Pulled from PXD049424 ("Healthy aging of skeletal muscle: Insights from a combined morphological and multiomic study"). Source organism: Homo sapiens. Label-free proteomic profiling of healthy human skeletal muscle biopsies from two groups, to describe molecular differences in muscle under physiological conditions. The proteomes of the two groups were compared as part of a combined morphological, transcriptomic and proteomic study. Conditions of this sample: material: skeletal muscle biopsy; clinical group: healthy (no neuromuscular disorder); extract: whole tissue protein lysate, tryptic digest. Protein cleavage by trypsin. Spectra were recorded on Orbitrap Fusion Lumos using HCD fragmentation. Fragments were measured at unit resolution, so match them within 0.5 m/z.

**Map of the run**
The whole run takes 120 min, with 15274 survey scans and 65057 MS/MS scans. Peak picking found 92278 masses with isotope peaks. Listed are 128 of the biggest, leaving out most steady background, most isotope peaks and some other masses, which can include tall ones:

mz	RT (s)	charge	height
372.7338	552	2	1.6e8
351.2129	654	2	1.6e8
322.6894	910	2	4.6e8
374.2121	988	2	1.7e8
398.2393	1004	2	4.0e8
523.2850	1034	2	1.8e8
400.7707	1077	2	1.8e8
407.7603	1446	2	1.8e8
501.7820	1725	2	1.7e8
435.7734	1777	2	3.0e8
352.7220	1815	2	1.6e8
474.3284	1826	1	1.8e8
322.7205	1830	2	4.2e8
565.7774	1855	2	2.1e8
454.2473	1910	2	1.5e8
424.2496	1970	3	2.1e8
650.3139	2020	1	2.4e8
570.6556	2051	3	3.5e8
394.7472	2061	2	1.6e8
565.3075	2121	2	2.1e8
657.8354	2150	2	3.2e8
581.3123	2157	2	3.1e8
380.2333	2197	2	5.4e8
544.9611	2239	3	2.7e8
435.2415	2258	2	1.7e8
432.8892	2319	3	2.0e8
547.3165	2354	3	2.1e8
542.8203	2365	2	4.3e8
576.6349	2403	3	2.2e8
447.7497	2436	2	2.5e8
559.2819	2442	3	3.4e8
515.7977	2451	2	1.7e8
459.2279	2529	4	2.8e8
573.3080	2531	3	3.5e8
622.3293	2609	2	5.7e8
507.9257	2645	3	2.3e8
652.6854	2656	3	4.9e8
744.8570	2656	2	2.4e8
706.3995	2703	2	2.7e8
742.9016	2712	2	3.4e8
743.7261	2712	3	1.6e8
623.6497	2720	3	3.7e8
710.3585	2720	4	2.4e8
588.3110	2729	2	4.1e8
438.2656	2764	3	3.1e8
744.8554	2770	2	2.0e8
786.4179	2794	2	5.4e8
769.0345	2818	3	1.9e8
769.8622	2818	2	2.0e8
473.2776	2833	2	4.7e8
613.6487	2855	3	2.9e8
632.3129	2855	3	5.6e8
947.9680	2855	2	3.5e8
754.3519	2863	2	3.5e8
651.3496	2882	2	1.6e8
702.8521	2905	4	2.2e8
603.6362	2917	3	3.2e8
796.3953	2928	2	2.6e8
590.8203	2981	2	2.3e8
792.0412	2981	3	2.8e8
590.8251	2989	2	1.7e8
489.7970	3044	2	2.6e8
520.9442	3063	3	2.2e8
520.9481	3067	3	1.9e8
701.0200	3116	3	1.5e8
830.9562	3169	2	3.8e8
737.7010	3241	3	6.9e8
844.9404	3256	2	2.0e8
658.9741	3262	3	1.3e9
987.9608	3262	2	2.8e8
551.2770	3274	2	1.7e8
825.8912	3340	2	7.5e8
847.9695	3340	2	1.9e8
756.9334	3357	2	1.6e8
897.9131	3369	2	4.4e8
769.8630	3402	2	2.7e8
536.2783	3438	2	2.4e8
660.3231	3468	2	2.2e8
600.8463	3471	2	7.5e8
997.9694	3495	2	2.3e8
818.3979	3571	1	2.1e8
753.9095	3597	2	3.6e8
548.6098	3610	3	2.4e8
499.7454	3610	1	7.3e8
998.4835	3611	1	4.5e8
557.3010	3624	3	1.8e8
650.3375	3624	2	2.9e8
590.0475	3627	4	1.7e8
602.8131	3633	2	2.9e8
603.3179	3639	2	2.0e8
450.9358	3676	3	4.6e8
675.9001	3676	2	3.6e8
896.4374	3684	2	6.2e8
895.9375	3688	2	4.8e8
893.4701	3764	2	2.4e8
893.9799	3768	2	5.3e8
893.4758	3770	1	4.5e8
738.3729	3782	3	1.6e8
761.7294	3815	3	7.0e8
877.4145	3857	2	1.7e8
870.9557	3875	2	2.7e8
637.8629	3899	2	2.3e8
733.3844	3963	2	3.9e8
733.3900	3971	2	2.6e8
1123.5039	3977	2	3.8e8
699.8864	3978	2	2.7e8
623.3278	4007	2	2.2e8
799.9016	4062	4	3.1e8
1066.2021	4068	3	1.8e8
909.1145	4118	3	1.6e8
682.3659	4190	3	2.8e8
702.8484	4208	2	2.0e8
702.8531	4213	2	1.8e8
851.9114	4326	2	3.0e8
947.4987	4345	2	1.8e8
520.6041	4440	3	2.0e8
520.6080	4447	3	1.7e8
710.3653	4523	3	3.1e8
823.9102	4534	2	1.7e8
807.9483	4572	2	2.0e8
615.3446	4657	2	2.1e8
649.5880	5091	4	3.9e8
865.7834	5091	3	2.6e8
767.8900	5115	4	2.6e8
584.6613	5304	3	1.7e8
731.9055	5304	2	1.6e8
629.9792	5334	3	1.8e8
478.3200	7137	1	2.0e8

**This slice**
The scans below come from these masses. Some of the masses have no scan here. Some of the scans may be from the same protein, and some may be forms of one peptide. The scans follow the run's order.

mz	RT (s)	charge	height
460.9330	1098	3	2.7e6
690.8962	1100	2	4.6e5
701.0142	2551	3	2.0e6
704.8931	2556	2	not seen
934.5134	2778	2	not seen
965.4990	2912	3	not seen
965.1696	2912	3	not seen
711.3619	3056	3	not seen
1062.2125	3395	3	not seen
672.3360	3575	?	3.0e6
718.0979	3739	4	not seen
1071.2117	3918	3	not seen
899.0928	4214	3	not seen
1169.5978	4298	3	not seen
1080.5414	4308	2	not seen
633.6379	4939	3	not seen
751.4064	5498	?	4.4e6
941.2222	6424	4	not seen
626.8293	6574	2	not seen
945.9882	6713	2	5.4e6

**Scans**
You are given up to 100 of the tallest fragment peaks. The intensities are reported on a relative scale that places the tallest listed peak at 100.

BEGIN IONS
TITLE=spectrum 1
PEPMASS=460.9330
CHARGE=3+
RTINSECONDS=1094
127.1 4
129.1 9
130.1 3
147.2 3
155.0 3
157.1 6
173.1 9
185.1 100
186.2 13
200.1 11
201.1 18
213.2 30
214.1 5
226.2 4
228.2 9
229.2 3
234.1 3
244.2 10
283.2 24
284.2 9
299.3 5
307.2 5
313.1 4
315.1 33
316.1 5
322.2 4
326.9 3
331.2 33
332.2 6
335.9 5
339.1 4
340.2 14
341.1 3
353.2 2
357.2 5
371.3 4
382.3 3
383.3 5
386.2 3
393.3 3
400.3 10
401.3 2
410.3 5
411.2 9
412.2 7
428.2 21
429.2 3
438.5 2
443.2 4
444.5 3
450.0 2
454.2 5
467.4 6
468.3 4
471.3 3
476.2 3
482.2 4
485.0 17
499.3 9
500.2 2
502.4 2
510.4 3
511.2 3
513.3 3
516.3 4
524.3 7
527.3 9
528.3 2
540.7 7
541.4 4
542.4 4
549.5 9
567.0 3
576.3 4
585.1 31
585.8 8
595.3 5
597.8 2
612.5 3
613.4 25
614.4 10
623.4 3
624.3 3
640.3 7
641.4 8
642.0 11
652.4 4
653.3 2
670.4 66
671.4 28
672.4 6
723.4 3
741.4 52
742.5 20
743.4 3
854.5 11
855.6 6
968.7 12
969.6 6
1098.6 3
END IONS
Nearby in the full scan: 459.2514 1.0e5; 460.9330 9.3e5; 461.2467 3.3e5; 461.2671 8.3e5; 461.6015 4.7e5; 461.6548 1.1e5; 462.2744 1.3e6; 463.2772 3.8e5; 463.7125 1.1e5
Call: VLAENLAGPGKPSK
How sure: secure, 99%
Next best: n/a
From: Titin (TTN, Q8WZ42)
Peak annotations: 147.2 [y1]; 234.1 [y2]; 331.2 [y3]; 516.3 [y5]; 613.4 [y6]; 670.4 [y7]; 741.4 [y8]; 371.3 [y8 2+]; 854.5 [y9]; 968.7 [y10]; 485.0 [y10 2+]; 549.5 [y11 2+]; 585.1 [y12 2+]; 641.4 [y13 2+]; 213.2 [b2]; 527.3 [b5]; 640.3 [b6]; 129.1 [y1-H2O]; 623.4 [b6-NH3]; 185.1 [a2]; 428.2 [y13 3+ or y9 2+]; 499.3 [y5-NH3 or a5]; 528.3 [b5 isotope]; 614.4 [y6 isotope]; 671.4 [y7 isotope]; 742.5 [y8 isotope]; 855.6 [y9 isotope]; 969.6 [y10 isotope]

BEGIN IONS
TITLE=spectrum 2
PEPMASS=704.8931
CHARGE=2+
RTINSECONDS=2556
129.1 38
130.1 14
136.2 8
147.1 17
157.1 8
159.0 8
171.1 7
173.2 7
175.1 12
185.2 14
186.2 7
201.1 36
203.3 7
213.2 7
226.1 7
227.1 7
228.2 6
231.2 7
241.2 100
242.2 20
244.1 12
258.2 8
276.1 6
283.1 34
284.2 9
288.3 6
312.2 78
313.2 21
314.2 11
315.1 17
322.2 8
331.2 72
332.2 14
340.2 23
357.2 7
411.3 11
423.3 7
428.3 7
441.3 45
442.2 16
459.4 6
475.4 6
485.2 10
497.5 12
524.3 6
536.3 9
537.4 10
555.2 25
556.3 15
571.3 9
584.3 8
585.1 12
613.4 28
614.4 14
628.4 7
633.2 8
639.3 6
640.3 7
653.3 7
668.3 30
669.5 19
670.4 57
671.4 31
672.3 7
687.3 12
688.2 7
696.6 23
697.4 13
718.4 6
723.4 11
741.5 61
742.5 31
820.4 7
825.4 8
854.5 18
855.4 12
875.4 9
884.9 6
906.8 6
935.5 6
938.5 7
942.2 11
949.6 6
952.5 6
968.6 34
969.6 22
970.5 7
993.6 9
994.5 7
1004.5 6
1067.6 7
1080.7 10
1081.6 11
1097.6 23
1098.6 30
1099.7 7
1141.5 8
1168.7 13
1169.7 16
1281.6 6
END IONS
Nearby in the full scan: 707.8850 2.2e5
Relative to scan 1, the neutral mass is about 27.99 Da heavier. Shared peaks include that scan's y1, y3, y6, y7, y8, y9 and y10. Moved by the same mass: that scan's b2 to 241.2, b5 to 555.2, b6 to 668.3.
Call: (fo)-VLAENLAGPGKPSK
How sure: probable, 90%
Next best: n/a
From: Titin (TTN, Q8WZ42)
Peak annotations: 147.1 [y1]; 331.2 [y3]; 459.4 [y4]; 613.4 [y6]; 670.4 [y7]; 741.5 [y8]; 854.5 [y9]; 968.6 [y10]; 1097.6 [y11]; 1168.7 [y12]; 1281.6 [y13]; 241.2 [b2]; 312.2 [b3]; 441.3 [b4]; 555.2 [b5]; 668.3 [b6]; 129.1 [y1-H2O]; 653.3 [y7-NH3]; 723.4 [y8-H2O]; 423.3 [b4-H2O]; 537.4 [b5-H2O]; 875.4 [b9-H2O]; 213.2 [a2]; 640.3 [a6]; 442.2 [b4 isotope]; 614.4 [y6 isotope]; 671.4 [y7 isotope]; 742.5 [y8 isotope]; 855.4 [y9 isotope]; 969.6 [y10 isotope]

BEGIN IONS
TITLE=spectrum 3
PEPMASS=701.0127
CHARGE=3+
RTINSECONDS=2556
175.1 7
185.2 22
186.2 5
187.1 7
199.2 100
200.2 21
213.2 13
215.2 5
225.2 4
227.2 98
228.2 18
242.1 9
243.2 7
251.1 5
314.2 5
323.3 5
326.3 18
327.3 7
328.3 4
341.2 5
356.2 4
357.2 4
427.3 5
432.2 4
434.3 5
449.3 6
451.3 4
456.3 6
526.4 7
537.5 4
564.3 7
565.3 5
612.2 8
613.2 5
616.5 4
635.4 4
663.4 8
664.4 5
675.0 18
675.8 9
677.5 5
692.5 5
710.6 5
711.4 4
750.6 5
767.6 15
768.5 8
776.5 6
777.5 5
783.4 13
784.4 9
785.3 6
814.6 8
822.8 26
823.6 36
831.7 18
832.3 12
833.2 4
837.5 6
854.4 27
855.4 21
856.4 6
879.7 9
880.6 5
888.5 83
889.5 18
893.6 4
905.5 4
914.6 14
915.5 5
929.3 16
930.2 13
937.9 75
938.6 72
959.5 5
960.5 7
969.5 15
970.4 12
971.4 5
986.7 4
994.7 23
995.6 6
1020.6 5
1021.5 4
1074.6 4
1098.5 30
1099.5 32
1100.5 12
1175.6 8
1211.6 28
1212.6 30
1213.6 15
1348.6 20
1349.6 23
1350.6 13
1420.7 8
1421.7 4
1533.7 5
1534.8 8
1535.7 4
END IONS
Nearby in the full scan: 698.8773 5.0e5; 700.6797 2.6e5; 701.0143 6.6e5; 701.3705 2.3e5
Call: ILVIQNAHLEDAGN(deam)YNC(cam)R
How sure: uncertain, 55%
Next best: ILVIQN(deam)AHLEDAGNYNC(cam)R (outside chance, 5%)
From: Titin (TTN, Q8WZ42), if the peptide is right
Peak annotations (first sequence): 175.1 [y1]; 449.3 [y3]; 225.2 [y3 2+]; 612.2 [y4]; 784.4 [y6]; 855.4 [y7]; 970.4 [y8]; 1099.5 [y9]; 1212.6 [y10]; 1349.6 [y11]; 1420.7 [y12]; 1534.8 [y13]; 832.3 [y14 2+]; 888.5 [y15 2+]; 937.9 [y16 2+]; 994.7 [y17 2+]; 227.2 [b2]; 326.3 [b3]; 837.5 [y7-H2O]; 199.2 [a2]; 785.3 [y6 isotope]; 856.4 [y7 isotope]; 971.4 [y8 isotope]; 1100.5 [y9 isotope]; 1213.6 [y10 isotope]; 1350.6 [y11 isotope]; 1421.7 [y12 isotope]; 1535.7 [y13 isotope]

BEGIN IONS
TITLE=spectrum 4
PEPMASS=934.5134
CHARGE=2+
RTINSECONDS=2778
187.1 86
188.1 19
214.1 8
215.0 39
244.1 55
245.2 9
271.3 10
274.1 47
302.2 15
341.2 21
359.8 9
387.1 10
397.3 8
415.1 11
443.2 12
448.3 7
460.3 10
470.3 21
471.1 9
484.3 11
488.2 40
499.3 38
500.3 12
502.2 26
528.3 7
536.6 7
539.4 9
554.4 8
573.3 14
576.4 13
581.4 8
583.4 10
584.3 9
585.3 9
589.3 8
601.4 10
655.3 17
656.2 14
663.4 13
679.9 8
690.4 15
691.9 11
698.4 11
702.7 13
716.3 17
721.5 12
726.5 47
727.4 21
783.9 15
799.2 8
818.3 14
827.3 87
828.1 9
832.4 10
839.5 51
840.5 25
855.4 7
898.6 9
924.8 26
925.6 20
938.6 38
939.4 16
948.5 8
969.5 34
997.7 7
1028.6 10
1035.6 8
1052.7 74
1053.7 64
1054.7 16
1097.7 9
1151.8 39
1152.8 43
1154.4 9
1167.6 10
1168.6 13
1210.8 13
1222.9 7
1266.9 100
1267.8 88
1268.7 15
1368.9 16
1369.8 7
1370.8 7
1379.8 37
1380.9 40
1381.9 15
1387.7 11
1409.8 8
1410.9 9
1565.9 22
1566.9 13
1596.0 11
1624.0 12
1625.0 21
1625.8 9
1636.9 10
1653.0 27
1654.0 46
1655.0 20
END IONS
Call: TISGEIDVN(deam)VIARPSAPK
How sure: favoured, 65%
Next best: TISGEIDVNVIARPSAPK isolated at M+1 (outside chance, 20%)
From: Titin (TTN, Q8WZ42)
Peak annotations (first sequence): 244.1 [y2]; 499.3 [y5]; 655.3 [y6]; 726.5 [y7]; 839.5 [y8]; 938.6 [y9]; 1053.7 [y10]; 1152.8 [y11]; 1267.8 [y12]; 1380.9 [y13]; 1566.9 [y15]; 1654.0 [y16]; 215.0 [b2]; 302.2 [b3]; 488.2 [b5]; 601.4 [b6]; 716.3 [b7]; 1369.8 [b13]; 1625.0 [b16]; 1636.9 [y16-NH3]; 341.2 [b4-H2O]; 470.3 [b5-H2O]; 583.4 [b6-H2O]; 698.4 [b7-H2O]; 187.1 [a2]; 274.1 [a3]; 460.3 [a5]; 573.3 [a6]; 925.6 [precursor-H2O 2+]; 471.1 [b5-H2O isotope]; 500.3 [y5 isotope]; 727.4 [y7 isotope]; 840.5 [y8 isotope]; 1054.7 [y10 isotope]; 1268.7 [y12 isotope]; 1370.8 [b13 isotope]; 1381.9 [y13 isotope]; 1625.8 [b16 isotope]; 1655.0 [y16 isotope]

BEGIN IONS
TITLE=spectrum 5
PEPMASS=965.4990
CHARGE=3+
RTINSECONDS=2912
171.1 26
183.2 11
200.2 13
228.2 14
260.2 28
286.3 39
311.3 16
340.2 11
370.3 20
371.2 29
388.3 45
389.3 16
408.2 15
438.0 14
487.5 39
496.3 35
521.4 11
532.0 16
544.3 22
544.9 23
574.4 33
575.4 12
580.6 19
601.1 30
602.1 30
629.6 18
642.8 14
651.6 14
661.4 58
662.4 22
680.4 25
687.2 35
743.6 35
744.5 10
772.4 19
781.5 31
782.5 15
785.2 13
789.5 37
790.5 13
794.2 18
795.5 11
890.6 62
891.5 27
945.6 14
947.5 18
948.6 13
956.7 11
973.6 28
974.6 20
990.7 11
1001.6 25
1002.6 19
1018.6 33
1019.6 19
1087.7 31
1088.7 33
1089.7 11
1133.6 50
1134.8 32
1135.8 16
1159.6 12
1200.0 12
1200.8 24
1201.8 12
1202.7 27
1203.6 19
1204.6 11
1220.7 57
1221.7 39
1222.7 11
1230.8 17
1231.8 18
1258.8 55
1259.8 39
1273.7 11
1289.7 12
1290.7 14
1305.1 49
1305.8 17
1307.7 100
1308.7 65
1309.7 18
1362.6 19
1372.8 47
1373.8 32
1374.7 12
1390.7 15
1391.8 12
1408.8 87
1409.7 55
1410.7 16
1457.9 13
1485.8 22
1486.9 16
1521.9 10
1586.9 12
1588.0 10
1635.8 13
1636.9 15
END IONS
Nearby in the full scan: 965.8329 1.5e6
Call: VADPIERPSPPVNLTSSDQTQSSVQLK isolated at M+1
How sure: uncertain, 45%
Next best: VADPIERPSPPVN(deam)LTSSDQTQSSVQLK (outside chance, 25%); VADPIERPSPPVNLTSSDQ(deam)TQSSVQLK (outside chance, 10%); VADPIERPSPPVNLTSSDQTQ(deam)SSVQLK (outside chance, 5%)
From: Titin (TTN, Q8WZ42)
Peak annotations (first sequence): 260.2 [y2]; 388.3 [y3]; 487.5 [y4]; 574.4 [y5]; 661.4 [y6]; 789.5 [y7]; 890.6 [y8]; 1018.6 [y9]; 1133.6 [y10]; 1220.7 [y11]; 1307.7 [y12]; 1408.8 [y13]; 1521.9 [y14]; 1635.8 [y15]; 1200.0 [y22 2+]; 1305.1 [y24 2+]; 1362.6 [y25 2+]; 171.1 [b2]; 286.3 [b3]; 496.3 [b5]; 781.5 [b7]; 532.0 [b10 2+]; 1159.6 [b11]; 580.6 [b11 2+]; 1258.8 [b12]; 1372.8 [b13]; 687.2 [b13 2+]; 1485.8 [b14]; 743.6 [b14 2+]; 1586.9 [b15]; 794.2 [b15 2+]; 370.3 [y3-H2O]; 371.2 [y3-NH3]; 772.4 [y7-NH3]; 1001.6 [y9-NH3]; 1202.7 [y11-H2O]; 1289.7 [y12-H2O]; 1290.7 [y12-NH3]; 1390.7 [y13-H2O]; 947.5 [b9-H2O]; 785.2 [b15-H2O 2+]; 1230.8 [a12]; 389.3 [y3 isotope]; 575.4 [y5 isotope]; 662.4 [y6 isotope]; 782.5 [b7 isotope]; 790.5 [y7 isotope]; 891.5 [y8 isotope]; 1019.6 [y9 isotope]; 1134.8 [y10 isotope]; 1221.7 [y11 isotope]; 1259.8 [b12 isotope]; 1308.7 [y12 isotope]; 1373.8 [b13 isotope]; 1391.8 [y13-H2O isotope]; 1409.7 [y13 isotope]; 1486.9 [b14 isotope]; 1588.0 [b15 isotope]; 1636.9 [y15 isotope]

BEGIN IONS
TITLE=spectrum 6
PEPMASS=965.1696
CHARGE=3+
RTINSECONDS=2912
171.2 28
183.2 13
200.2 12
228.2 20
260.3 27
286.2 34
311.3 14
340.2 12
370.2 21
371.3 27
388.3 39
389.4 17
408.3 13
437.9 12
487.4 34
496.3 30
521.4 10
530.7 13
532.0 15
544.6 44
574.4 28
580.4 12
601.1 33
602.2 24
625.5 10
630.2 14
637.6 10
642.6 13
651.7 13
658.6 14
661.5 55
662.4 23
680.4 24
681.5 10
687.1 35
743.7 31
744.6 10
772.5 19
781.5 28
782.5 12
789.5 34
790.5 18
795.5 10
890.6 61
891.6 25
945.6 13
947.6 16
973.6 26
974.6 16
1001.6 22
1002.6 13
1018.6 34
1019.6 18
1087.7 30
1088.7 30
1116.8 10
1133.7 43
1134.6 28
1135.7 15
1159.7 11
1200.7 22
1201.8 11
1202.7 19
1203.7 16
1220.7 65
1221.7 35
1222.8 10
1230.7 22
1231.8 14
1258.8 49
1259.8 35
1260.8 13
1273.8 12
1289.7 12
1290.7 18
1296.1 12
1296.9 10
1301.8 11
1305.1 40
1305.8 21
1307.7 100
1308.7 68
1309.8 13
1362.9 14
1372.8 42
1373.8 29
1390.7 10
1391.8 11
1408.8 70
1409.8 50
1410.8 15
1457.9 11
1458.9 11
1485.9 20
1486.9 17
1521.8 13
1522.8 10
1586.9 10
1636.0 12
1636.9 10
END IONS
Call: VADPIERPSPPVNLTSSDQTQSSVQLK
How sure: secure, 99%
Next best: n/a
From: Titin (TTN, Q8WZ42)
Peak annotations: 260.3 [y2]; 388.3 [y3]; 487.4 [y4]; 574.4 [y5]; 661.5 [y6]; 789.5 [y7]; 890.6 [y8]; 1018.6 [y9]; 1133.7 [y10]; 1220.7 [y11]; 1307.7 [y12]; 1408.8 [y13]; 1521.8 [y14]; 1636.0 [y15]; 1305.1 [y24 2+]; 171.2 [b2]; 286.2 [b3]; 496.3 [b5]; 625.5 [b6]; 781.5 [b7]; 532.0 [b10 2+]; 1159.7 [b11]; 580.4 [b11 2+]; 1258.8 [b12]; 1372.8 [b13]; 687.1 [b13 2+]; 1485.9 [b14]; 743.7 [b14 2+]; 1586.9 [b15]; 371.3 [y3-NH3]; 772.5 [y7-NH3]; 1001.6 [y9-NH3]; 1202.7 [y11-H2O]; 1289.7 [y12-H2O]; 1290.7 [y12-NH3]; 947.6 [b9-H2O]; 1230.7 [a12]; 662.4 [y6 isotope]; 782.5 [b7 isotope]; 790.5 [y7 isotope]; 891.6 [y8 isotope]; 1019.6 [y9 isotope]; 1134.6 [y10 isotope]; 1221.7 [y11 isotope]; 1259.8 [b12 isotope]; 1308.7 [y12 isotope]; 1373.8 [b13 isotope]; 1409.8 [y13 isotope]; 1486.9 [b14 isotope]; 1522.8 [y14 isotope]; 1636.9 [y15 isotope]

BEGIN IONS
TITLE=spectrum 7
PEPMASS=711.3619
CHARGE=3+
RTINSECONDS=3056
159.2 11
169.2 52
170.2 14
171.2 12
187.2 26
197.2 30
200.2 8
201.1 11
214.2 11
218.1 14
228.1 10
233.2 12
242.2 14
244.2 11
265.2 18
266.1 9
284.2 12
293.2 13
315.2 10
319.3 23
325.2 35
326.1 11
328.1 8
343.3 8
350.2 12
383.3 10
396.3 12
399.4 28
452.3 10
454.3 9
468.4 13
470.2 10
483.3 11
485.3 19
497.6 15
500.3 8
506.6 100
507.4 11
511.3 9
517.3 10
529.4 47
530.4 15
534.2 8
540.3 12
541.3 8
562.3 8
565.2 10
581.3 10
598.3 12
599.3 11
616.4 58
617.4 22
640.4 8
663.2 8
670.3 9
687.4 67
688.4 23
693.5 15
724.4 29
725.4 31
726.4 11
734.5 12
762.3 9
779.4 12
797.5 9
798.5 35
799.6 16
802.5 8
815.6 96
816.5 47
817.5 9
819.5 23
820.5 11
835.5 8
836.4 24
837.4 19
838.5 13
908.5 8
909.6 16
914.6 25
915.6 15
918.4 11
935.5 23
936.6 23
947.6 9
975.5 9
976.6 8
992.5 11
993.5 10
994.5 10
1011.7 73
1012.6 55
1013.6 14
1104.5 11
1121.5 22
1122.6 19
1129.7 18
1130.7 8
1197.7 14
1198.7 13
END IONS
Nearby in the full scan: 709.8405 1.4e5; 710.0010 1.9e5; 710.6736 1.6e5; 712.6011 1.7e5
Call: VAAENMYGVGEPVQASPITAK
How sure: secure, 99%
Next best: n/a
From: Titin (TTN, Q8WZ42)
Peak annotations: 319.3 [y3]; 529.4 [y5]; 616.4 [y6]; 687.4 [y7]; 815.6 [y8]; 914.6 [y9]; 1011.7 [y10]; 506.6 [y10 2+]; 1197.7 [y12]; 242.2 [b3]; 485.3 [b5]; 779.4 [b7]; 836.4 [b8]; 935.5 [b9]; 992.5 [b10]; 1121.5 [b11]; 802.5 [b16 2+]; 200.2 [y2-H2O]; 201.1 [y2-NH3]; 797.5 [y8-H2O]; 798.5 [y8-NH3]; 762.3 [b7-NH3]; 918.4 [b9-NH3]; 214.2 [a3]; 343.3 [a4]; 598.3 [b6-H2O or y6-H2O]; 530.4 [y5 isotope]; 617.4 [y6 isotope]; 688.4 [y7 isotope]; 799.6 [y8-NH3 isotope]; 816.5 [y8 isotope]; 915.6 [y9 isotope]; 1012.6 [y10 isotope]; 1122.6 [b11 isotope]; 1198.7 [y12 isotope]

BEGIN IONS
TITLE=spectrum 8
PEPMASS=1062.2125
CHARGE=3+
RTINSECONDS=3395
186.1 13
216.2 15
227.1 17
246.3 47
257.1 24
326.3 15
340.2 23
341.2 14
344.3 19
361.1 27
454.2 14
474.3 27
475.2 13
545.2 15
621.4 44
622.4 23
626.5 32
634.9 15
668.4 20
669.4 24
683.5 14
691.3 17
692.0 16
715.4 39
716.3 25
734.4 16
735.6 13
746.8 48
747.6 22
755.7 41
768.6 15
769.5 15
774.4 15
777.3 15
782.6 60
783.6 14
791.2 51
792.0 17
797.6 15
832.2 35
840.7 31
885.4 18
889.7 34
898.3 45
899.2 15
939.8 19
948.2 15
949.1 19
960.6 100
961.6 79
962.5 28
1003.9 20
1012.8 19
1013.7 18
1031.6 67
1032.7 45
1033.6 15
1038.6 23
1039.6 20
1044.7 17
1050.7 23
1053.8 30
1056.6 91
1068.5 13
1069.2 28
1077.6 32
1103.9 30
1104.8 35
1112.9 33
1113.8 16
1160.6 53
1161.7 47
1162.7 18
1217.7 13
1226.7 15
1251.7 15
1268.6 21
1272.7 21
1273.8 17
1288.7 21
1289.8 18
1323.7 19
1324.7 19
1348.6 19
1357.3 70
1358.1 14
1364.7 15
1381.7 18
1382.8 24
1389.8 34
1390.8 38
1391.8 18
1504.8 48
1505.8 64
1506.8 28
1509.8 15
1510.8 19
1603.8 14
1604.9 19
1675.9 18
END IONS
Call: QGASKPSRPTEEIQ(deam)AVDTQEAPEIFLDVK
How sure: uncertain, 45%
Next best: QGASKPSRPTEEIQAVDTQ(deam)EAPEIFLDVK (outside chance, 35%); QGASKPSRPTEEIQAVDTQEAPEIFLDVK isolated at M+1 (outside chance, 15%)
From: Titin (TTN, Q8WZ42)
Peak annotations (first sequence): 246.3 [y2]; 361.1 [y3]; 474.3 [y4]; 621.4 [y5]; 734.4 [y6]; 960.6 [y8]; 1031.6 [y9]; 1160.6 [y10]; 1288.7 [y11]; 1389.8 [y12]; 1504.8 [y13]; 1603.8 [y14]; 1357.3 [y24 2+]; 948.2 [y25 3+]; 186.1 [b2]; 257.1 [b3]; 1268.6 [b12]; 634.9 [b12 2+]; 1381.7 [b13]; 691.3 [b13 2+]; 1510.8 [b14]; 755.7 [b14 2+]; 840.7 [b16 2+]; 898.3 [b17 2+]; 949.1 [b18 2+]; 1077.6 [b20 2+]; 1112.9 [b21 2+]; 326.3 [b4-H2O]; 454.2 [b5-H2O]; 1364.7 [b13-NH3]; 782.6 [b15-H2O 2+]; 832.2 [b16-H2O 2+]; 889.7 [b17-H2O 2+]; 344.3 [b4 or y3-NH3]; 1056.6 [precursor-H2O 3+]; 622.4 [y5 isotope]; 961.6 [y8 isotope]; 1032.7 [y9 isotope]; 1289.8 [y11 isotope]

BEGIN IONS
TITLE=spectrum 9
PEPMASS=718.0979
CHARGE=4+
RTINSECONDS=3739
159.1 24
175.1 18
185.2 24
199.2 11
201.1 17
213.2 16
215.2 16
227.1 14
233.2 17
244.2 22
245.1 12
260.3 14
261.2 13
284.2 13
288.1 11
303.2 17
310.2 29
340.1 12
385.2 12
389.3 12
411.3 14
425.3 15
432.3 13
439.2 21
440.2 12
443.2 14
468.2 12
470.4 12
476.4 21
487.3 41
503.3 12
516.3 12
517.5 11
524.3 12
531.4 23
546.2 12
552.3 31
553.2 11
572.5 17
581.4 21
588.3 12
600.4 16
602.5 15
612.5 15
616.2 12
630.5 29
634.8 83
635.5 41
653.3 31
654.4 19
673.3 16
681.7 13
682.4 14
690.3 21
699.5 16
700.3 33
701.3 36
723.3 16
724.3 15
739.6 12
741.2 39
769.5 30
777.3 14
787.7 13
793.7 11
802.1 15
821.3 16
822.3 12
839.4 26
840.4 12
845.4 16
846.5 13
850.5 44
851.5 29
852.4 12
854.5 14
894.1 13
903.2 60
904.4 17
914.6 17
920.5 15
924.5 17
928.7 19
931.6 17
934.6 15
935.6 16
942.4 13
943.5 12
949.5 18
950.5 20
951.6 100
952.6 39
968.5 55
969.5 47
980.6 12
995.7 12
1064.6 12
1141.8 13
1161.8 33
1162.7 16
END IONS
Call: DSVHLTWEPPDDDGGSPLTGYVVEKR
How sure: secure, 99%
Next best: n/a
From: Titin (TTN, Q8WZ42)
Peak annotations: 303.2 [y2]; 432.3 [y3]; 531.4 [y4]; 630.5 [y5]; 793.7 [y6]; 850.5 [y7]; 951.6 [y8]; 1161.8 [y10]; 739.6 [y14 2+]; 854.5 [y16 2+]; 903.2 [y17 2+]; 634.8 [y18 3+]; 439.2 [b4]; 552.3 [b5]; 653.3 [b6]; 839.4 [b7]; 968.5 [b8]; 284.2 [b3-H2O]; 950.5 [b8-H2O]; 175.1 [y1 or a2]; 159.1 [Imm-W]; 553.2 [b5 isotope]; 840.4 [b7 isotope]; 851.5 [y7 isotope]; 952.6 [y8 isotope]; 1162.7 [y10 isotope]

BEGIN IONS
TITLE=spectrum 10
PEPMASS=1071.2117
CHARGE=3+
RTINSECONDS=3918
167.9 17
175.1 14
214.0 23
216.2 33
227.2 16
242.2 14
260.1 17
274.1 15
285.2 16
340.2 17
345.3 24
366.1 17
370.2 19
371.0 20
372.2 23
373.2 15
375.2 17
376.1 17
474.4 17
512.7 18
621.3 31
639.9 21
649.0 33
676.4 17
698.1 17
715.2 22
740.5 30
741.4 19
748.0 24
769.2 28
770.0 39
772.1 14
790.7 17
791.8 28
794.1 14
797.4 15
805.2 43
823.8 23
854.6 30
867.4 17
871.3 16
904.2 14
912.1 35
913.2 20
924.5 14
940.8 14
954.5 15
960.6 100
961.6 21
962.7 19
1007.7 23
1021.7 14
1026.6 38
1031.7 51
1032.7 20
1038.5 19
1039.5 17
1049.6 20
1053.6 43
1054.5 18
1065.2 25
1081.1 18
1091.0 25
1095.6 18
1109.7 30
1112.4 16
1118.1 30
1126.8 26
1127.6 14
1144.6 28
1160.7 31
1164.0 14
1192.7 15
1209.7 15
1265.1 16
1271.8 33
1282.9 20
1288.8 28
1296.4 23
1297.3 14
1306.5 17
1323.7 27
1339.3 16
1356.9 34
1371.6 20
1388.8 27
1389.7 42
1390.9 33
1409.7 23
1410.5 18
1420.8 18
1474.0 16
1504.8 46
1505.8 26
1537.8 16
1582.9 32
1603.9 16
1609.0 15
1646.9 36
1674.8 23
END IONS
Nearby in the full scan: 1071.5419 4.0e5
Call: (fo)-QGASKPSRPTEEIQAVDTQEAPEIFLDVK
How sure: probable, 85%
Next best: n/a
From: Titin (TTN, Q8WZ42)
Peak annotations: 474.4 [y4]; 621.3 [y5]; 960.6 [y8]; 1031.7 [y9]; 1160.7 [y10]; 1288.8 [y11]; 1389.7 [y12]; 1504.8 [y13]; 1603.9 [y14]; 1674.8 [y15]; 1356.9 [y24 2+]; 1420.8 [y25 2+]; 214.0 [b2]; 285.2 [b3]; 372.2 [b4]; 1038.5 [b10]; 649.0 [b12 2+]; 1409.7 [b13]; 1537.8 [b14]; 1609.0 [b15]; 805.2 [b15 2+]; 854.6 [b16 2+]; 912.1 [b17 2+]; 1026.6 [b19 2+]; 1091.0 [b20 2+]; 1126.8 [b21 2+]; 1296.4 [b24 2+]; 961.6 [y8 isotope]; 1032.7 [y9 isotope]; 1390.9 [y12 isotope]; 1505.8 [y13 isotope]

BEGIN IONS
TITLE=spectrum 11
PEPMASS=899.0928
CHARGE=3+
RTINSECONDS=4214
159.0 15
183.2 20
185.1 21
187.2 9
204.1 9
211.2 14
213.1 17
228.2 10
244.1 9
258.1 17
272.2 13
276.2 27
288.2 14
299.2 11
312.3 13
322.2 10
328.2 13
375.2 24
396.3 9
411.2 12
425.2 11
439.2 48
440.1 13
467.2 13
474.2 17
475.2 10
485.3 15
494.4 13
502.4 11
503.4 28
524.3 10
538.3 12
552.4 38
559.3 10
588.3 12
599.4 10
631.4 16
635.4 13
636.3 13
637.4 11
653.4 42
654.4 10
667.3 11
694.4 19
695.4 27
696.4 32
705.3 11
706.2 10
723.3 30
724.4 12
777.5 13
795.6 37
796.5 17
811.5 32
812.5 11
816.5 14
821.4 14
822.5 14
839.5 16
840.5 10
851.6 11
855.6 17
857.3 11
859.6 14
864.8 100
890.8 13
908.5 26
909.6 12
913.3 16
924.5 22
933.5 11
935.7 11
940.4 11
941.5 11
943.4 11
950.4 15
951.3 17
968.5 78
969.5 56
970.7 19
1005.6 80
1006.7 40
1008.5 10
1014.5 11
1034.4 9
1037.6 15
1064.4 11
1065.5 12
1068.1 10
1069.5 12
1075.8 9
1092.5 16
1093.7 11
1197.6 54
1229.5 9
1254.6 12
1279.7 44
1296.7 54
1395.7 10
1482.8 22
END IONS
Call: DSVHLTWEPPDDD(-h2o)GGSPLTGYVVEK
How sure: outside chance, 30%
Next best: DSVHLTWEPPDD(-h2o)DGGSPLTGYVVEK (outside chance, 25%); DSVHLTWEPPD(-h2o)DDGGSPLTGYVVEK (outside chance, 25%); DSVHLTWEPPDDDGGS(-h2o)PLTGYVVEK (outside chance, 10%)
From: Titin (TTN, Q8WZ42)
Peak annotations (first sequence): 276.2 [y2]; 375.2 [y3]; 637.4 [y5]; 694.4 [y6]; 795.6 [y7]; 908.5 [y8]; 1005.6 [y9]; 503.4 [y9 2+]; 1092.5 [y10]; 864.8 [y17 2+]; 1197.6 [y22 2+]; 439.2 [b4]; 552.4 [b5]; 653.4 [b6]; 839.5 [b7]; 968.5 [b8]; 1065.5 [b9]; 777.5 [y7-H2O]; 185.1 [b2-H2O]; 811.5 [a7]; 411.2 [a4 or b7-H2O 2+]; 159.0 [Imm-W]; 440.1 [b4 isotope]; 654.4 [b6 isotope]; 796.5 [y7 isotope]; 840.5 [b7 isotope]; 909.6 [y8 isotope]; 969.5 [b8 isotope]; 1006.7 [y9 isotope]; 1093.7 [y10 isotope]

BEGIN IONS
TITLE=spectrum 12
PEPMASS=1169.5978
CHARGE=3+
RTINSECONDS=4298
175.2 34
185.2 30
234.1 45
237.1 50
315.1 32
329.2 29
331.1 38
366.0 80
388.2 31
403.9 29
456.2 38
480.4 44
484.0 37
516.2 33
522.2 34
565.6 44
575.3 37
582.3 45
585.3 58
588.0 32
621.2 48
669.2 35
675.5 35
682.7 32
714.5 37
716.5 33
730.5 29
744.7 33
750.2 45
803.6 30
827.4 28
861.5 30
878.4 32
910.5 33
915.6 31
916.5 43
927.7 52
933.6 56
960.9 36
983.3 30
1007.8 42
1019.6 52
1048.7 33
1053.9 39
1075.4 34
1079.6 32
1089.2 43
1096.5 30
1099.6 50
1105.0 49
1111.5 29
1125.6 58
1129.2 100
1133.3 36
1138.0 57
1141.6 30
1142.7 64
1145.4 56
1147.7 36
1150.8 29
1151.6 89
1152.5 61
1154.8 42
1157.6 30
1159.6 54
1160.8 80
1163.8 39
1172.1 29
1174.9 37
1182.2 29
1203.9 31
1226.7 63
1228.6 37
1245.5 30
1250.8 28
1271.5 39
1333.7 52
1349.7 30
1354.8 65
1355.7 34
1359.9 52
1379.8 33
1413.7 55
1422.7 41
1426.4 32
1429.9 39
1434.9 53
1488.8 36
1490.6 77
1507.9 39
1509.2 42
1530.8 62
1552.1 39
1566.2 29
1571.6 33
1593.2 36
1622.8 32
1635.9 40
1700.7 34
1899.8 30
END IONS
Call: VHELAAEFISKPQNLEILEGEKAEFVC(triox)SISK
How sure: outside chance, 35%
Next best: n/a
From: Titin (TTN, Q8WZ42), if the peptide is right
Peak annotations: 234.1 [y2]; 585.3 [y5]; 1159.6 [y10]; 1700.7 [y15]; 915.6 [y16 2+]; 1571.6 [y28 2+]; 1635.9 [y29 2+]; 237.1 [b2]; 366.0 [b3]; 621.2 [b6]; 750.2 [b7]; 960.9 [b17 2+]; 1174.9 [b21 2+]; 329.2 [y3-H2O]; 827.4 [y22-H2O 3+ or y22-NH3 3+]; 1141.6 [y20 2+ or y10-H2O]; 1163.8 [precursor-H2O 3+]

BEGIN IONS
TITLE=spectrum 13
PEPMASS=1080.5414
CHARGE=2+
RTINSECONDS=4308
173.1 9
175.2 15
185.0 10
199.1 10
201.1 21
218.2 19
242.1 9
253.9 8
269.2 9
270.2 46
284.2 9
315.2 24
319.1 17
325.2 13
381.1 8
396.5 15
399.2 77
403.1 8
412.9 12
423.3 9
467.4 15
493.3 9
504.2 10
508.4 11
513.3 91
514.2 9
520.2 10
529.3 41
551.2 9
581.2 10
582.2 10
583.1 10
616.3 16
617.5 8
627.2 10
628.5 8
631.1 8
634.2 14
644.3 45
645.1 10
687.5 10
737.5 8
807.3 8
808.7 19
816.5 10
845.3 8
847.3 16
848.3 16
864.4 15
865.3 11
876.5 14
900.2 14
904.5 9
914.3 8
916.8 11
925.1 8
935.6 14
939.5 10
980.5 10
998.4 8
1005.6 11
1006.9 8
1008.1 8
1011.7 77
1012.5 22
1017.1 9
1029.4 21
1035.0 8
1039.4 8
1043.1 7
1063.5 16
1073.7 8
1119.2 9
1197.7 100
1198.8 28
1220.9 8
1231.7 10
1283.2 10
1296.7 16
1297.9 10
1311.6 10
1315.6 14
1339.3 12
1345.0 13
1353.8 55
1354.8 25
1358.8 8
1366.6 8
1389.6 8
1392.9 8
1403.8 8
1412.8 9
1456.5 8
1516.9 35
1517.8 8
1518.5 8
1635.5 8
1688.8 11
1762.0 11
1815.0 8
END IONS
Compared with scan 7, this peptide measures about 28.00 Da heavier. Shared peaks include scan 7's y3, y5, y7, y10 and y12. Moved by the same mass: that scan's b3 to 270.2, b5 to 513.3, b7 to 807.3, b8 to 864.4.
Call: (fo)-VAAENMYGVGEPVQASPITAK
How sure: probable, 90%
Next best: n/a
From: Titin (TTN, Q8WZ42)
Peak annotations: 218.2 [y2]; 319.1 [y3]; 529.3 [y5]; 687.5 [y7]; 1011.7 [y10]; 1197.7 [y12]; 1296.7 [y13]; 1353.8 [y14]; 1516.9 [y15]; 1762.0 [y17]; 1017.1 [y20 2+]; 199.1 [b2]; 270.2 [b3]; 399.2 [b4]; 513.3 [b5]; 644.3 [b6]; 807.3 [b7]; 864.4 [b8]; 201.1 [y2-NH3]; 381.1 [b4-H2O]; 627.2 [b6-NH3]; 847.3 [b8-NH3]; 242.1 [a3]; 616.3 [y6 or a6]; 514.2 [b5 isotope]; 645.1 [b6 isotope]; 1012.5 [y10 isotope]; 1198.8 [y12 isotope]; 1297.9 [y13 isotope]; 1354.8 [y14 isotope]; 1517.8 [y15 isotope]

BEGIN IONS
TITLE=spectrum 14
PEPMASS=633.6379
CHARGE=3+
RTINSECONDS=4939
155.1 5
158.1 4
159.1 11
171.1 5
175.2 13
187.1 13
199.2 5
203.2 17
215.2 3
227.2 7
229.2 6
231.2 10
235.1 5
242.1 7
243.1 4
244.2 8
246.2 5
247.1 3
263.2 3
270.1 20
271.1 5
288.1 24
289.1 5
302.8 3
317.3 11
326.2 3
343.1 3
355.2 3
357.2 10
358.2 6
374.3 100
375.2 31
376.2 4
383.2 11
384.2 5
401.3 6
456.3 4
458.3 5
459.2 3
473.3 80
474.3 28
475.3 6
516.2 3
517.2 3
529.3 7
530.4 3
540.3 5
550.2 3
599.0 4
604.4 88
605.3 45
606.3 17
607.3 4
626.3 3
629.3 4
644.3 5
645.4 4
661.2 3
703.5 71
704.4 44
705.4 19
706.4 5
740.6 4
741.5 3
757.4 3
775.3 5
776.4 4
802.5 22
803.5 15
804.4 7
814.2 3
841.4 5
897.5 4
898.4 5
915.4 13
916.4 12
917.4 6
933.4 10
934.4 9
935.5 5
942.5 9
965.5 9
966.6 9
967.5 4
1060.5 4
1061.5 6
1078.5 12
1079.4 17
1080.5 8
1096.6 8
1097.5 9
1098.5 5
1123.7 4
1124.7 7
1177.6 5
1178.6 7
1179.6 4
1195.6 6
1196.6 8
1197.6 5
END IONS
Call: DATLQDMGTYVVMVGAAR isolated at M+1
How sure: uncertain, 40%
Next best: DATLQ(deam)DMGTYVVMVGAAR (outside chance, 5%)
From: Titin (TTN, Q8WZ42), if the peptide is right
Peak annotations (first sequence): 175.2 [y1]; 246.2 [y2]; 317.3 [y3]; 374.3 [y4]; 473.3 [y5]; 604.4 [y6]; 703.5 [y7]; 802.5 [y8]; 965.5 [y9]; 1123.7 [y11]; 187.1 [b2]; 288.1 [b3]; 401.3 [b4]; 529.3 [b5]; 644.3 [b6]; 775.3 [b7]; 933.4 [b9]; 1096.6 [b10]; 1195.6 [b11]; 158.1 [y1-NH3]; 229.2 [y2-NH3]; 357.2 [y4-NH3]; 456.3 [y5-NH3]; 270.1 [b3-H2O]; 383.2 [b4-H2O]; 915.4 [b9-H2O]; 1078.5 [b10-H2O]; 1079.4 [b10-NH3]; 1177.6 [b11-H2O]; 159.1 [a2 or y3 2+]; 375.2 [y4 isotope]; 474.3 [y5 isotope]; 605.3 [y6 isotope]; 1080.5 [b10-NH3 isotope]

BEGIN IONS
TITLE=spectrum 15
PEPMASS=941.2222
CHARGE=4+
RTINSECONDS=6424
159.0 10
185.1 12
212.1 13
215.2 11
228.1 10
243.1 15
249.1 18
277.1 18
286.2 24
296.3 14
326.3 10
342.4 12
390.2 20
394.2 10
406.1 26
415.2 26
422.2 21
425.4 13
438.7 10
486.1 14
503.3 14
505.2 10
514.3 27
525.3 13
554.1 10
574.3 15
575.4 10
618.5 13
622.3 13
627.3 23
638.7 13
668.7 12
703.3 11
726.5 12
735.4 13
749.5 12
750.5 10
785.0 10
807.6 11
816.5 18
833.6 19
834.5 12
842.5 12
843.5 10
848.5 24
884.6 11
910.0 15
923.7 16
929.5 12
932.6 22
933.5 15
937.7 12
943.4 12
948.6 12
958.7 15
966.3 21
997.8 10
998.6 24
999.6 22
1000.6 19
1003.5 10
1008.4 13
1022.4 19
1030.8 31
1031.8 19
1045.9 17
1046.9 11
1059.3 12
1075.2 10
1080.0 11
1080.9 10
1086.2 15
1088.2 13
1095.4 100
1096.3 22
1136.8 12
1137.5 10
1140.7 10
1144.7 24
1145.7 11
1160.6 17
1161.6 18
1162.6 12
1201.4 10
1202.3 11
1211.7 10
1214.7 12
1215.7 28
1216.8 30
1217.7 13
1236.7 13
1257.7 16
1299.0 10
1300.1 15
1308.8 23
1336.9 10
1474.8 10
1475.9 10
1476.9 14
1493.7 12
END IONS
Call: DGLEVIVPNPITILVPSTGYPRPTATWC(gsh)FGDK
How sure: outside chance, 35%
Next best: n/a
From: Titin (TTN, Q8WZ42), if the peptide is right
Peak annotations: 1161.6 [y7]; 1095.4 [y17 2+]; 1144.7 [y18 2+]; 1201.4 [y19 2+]; 1257.7 [y20 2+]; 286.2 [b3]; 415.2 [b4]; 514.3 [b5]; 627.3 [b6]; 726.5 [b7]; 1474.8 [b14]; 958.7 [b19 2+]; 1030.8 [b20-H2O 2+]; 159.0 [Imm-W]; 1162.6 [y7 isotope]; 1475.9 [b14 isotope]

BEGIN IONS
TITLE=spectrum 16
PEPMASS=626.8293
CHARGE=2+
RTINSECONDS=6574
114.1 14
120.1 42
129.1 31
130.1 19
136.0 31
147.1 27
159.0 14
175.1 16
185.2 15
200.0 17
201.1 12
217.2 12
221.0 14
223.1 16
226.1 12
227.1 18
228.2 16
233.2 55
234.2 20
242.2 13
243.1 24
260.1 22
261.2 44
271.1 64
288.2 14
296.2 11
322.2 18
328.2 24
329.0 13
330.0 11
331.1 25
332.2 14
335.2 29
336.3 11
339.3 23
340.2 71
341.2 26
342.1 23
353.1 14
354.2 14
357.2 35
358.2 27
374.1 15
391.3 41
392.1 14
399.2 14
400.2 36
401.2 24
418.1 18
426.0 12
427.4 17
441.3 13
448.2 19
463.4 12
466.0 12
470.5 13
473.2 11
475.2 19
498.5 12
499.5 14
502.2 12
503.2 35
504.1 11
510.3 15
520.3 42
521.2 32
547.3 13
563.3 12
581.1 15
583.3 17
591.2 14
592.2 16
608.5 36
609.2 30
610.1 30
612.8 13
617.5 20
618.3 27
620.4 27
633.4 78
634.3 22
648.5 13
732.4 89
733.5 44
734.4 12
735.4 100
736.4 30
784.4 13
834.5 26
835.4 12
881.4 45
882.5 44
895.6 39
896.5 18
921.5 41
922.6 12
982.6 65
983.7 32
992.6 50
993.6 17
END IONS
Call: (fo)-IESYVIEMLK
How sure: probable, 85%
Next best: n/a
From: Titin (TTN, Q8WZ42)
Peak annotations: 147.1 [y1]; 260.1 [y2]; 391.3 [y3]; 520.3 [y4]; 633.4 [y5]; 732.4 [y6]; 895.6 [y7]; 448.2 [y7 2+]; 982.6 [y8]; 271.1 [b2]; 358.2 [b3]; 620.4 [b5]; 129.1 [y1-H2O]; 242.2 [y2-H2O]; 340.2 [b3-H2O]; 503.2 [b4-H2O]; 114.1 [a1]; 243.1 [a2]; 136.0 [Imm-Y]; 504.1 [b4-H2O isotope]; 634.3 [y5 isotope]; 896.5 [y7 isotope]; 983.7 [y8 isotope]

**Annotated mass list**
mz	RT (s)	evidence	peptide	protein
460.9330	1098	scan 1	VLAENLAGPGKPSK	TTN
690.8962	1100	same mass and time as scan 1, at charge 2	VLAENLAGPGKPSK	TTN
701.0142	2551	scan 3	ILVIQNAHLEDAGN(deam)YNC(cam)R (uncertain)	TTN, if the peptide is right
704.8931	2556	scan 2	(fo)-VLAENLAGPGKPSK	TTN
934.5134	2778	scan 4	TISGEIDVN(deam)VIARPSAPK (modification uncertain)	TTN
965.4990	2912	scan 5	VADPIERPSPPVNLTSSDQTQSSVQLK isolated at M+1 (modification uncertain)	TTN
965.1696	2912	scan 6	VADPIERPSPPVNLTSSDQTQSSVQLK	TTN
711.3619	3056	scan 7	VAAENMYGVGEPVQASPITAK	TTN
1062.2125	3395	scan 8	QGASKPSRPTEEIQ(deam)AVDTQEAPEIFLDVK (modification uncertain)	TTN
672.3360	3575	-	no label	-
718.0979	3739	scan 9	DSVHLTWEPPDDDGGSPLTGYVVEKR	TTN
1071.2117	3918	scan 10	(fo)-QGASKPSRPTEEIQAVDTQEAPEIFLDVK	TTN
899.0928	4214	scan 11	DSVHLTWEPPDDD(-h2o)GGSPLTGYVVEK (site uncertain)	TTN
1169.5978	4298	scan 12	VHELAAEFISKPQNLEILEGEKAEFVC(triox)SISK (only a guess)	TTN, if the peptide is right
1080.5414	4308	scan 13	(fo)-VAAENMYGVGEPVQASPITAK	TTN
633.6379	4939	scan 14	DATLQDMGTYVVMVGAAR isolated at M+1 (only a guess)	TTN, if the peptide is right
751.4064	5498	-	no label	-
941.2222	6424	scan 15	DGLEVIVPNPITILVPSTGYPRPTATWC(gsh)FGDK (only a guess)	TTN, if the peptide is right
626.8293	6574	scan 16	(fo)-IESYVIEMLK	TTN
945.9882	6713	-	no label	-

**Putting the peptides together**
- Scans 1, 2, 4, 5, 6, 7, 8, 9, 10, 11, 13 and 16: 8 peptides of Titin (TTN, Q8WZ42). These scans cover residues 14212-14238, 14402-14419, 14429-14454, 14594-14622, 14784-14804, 14884-14897 and 14942-14951 of its 34350 residues. Scans 3, 12, 14 and 15 may belong here too.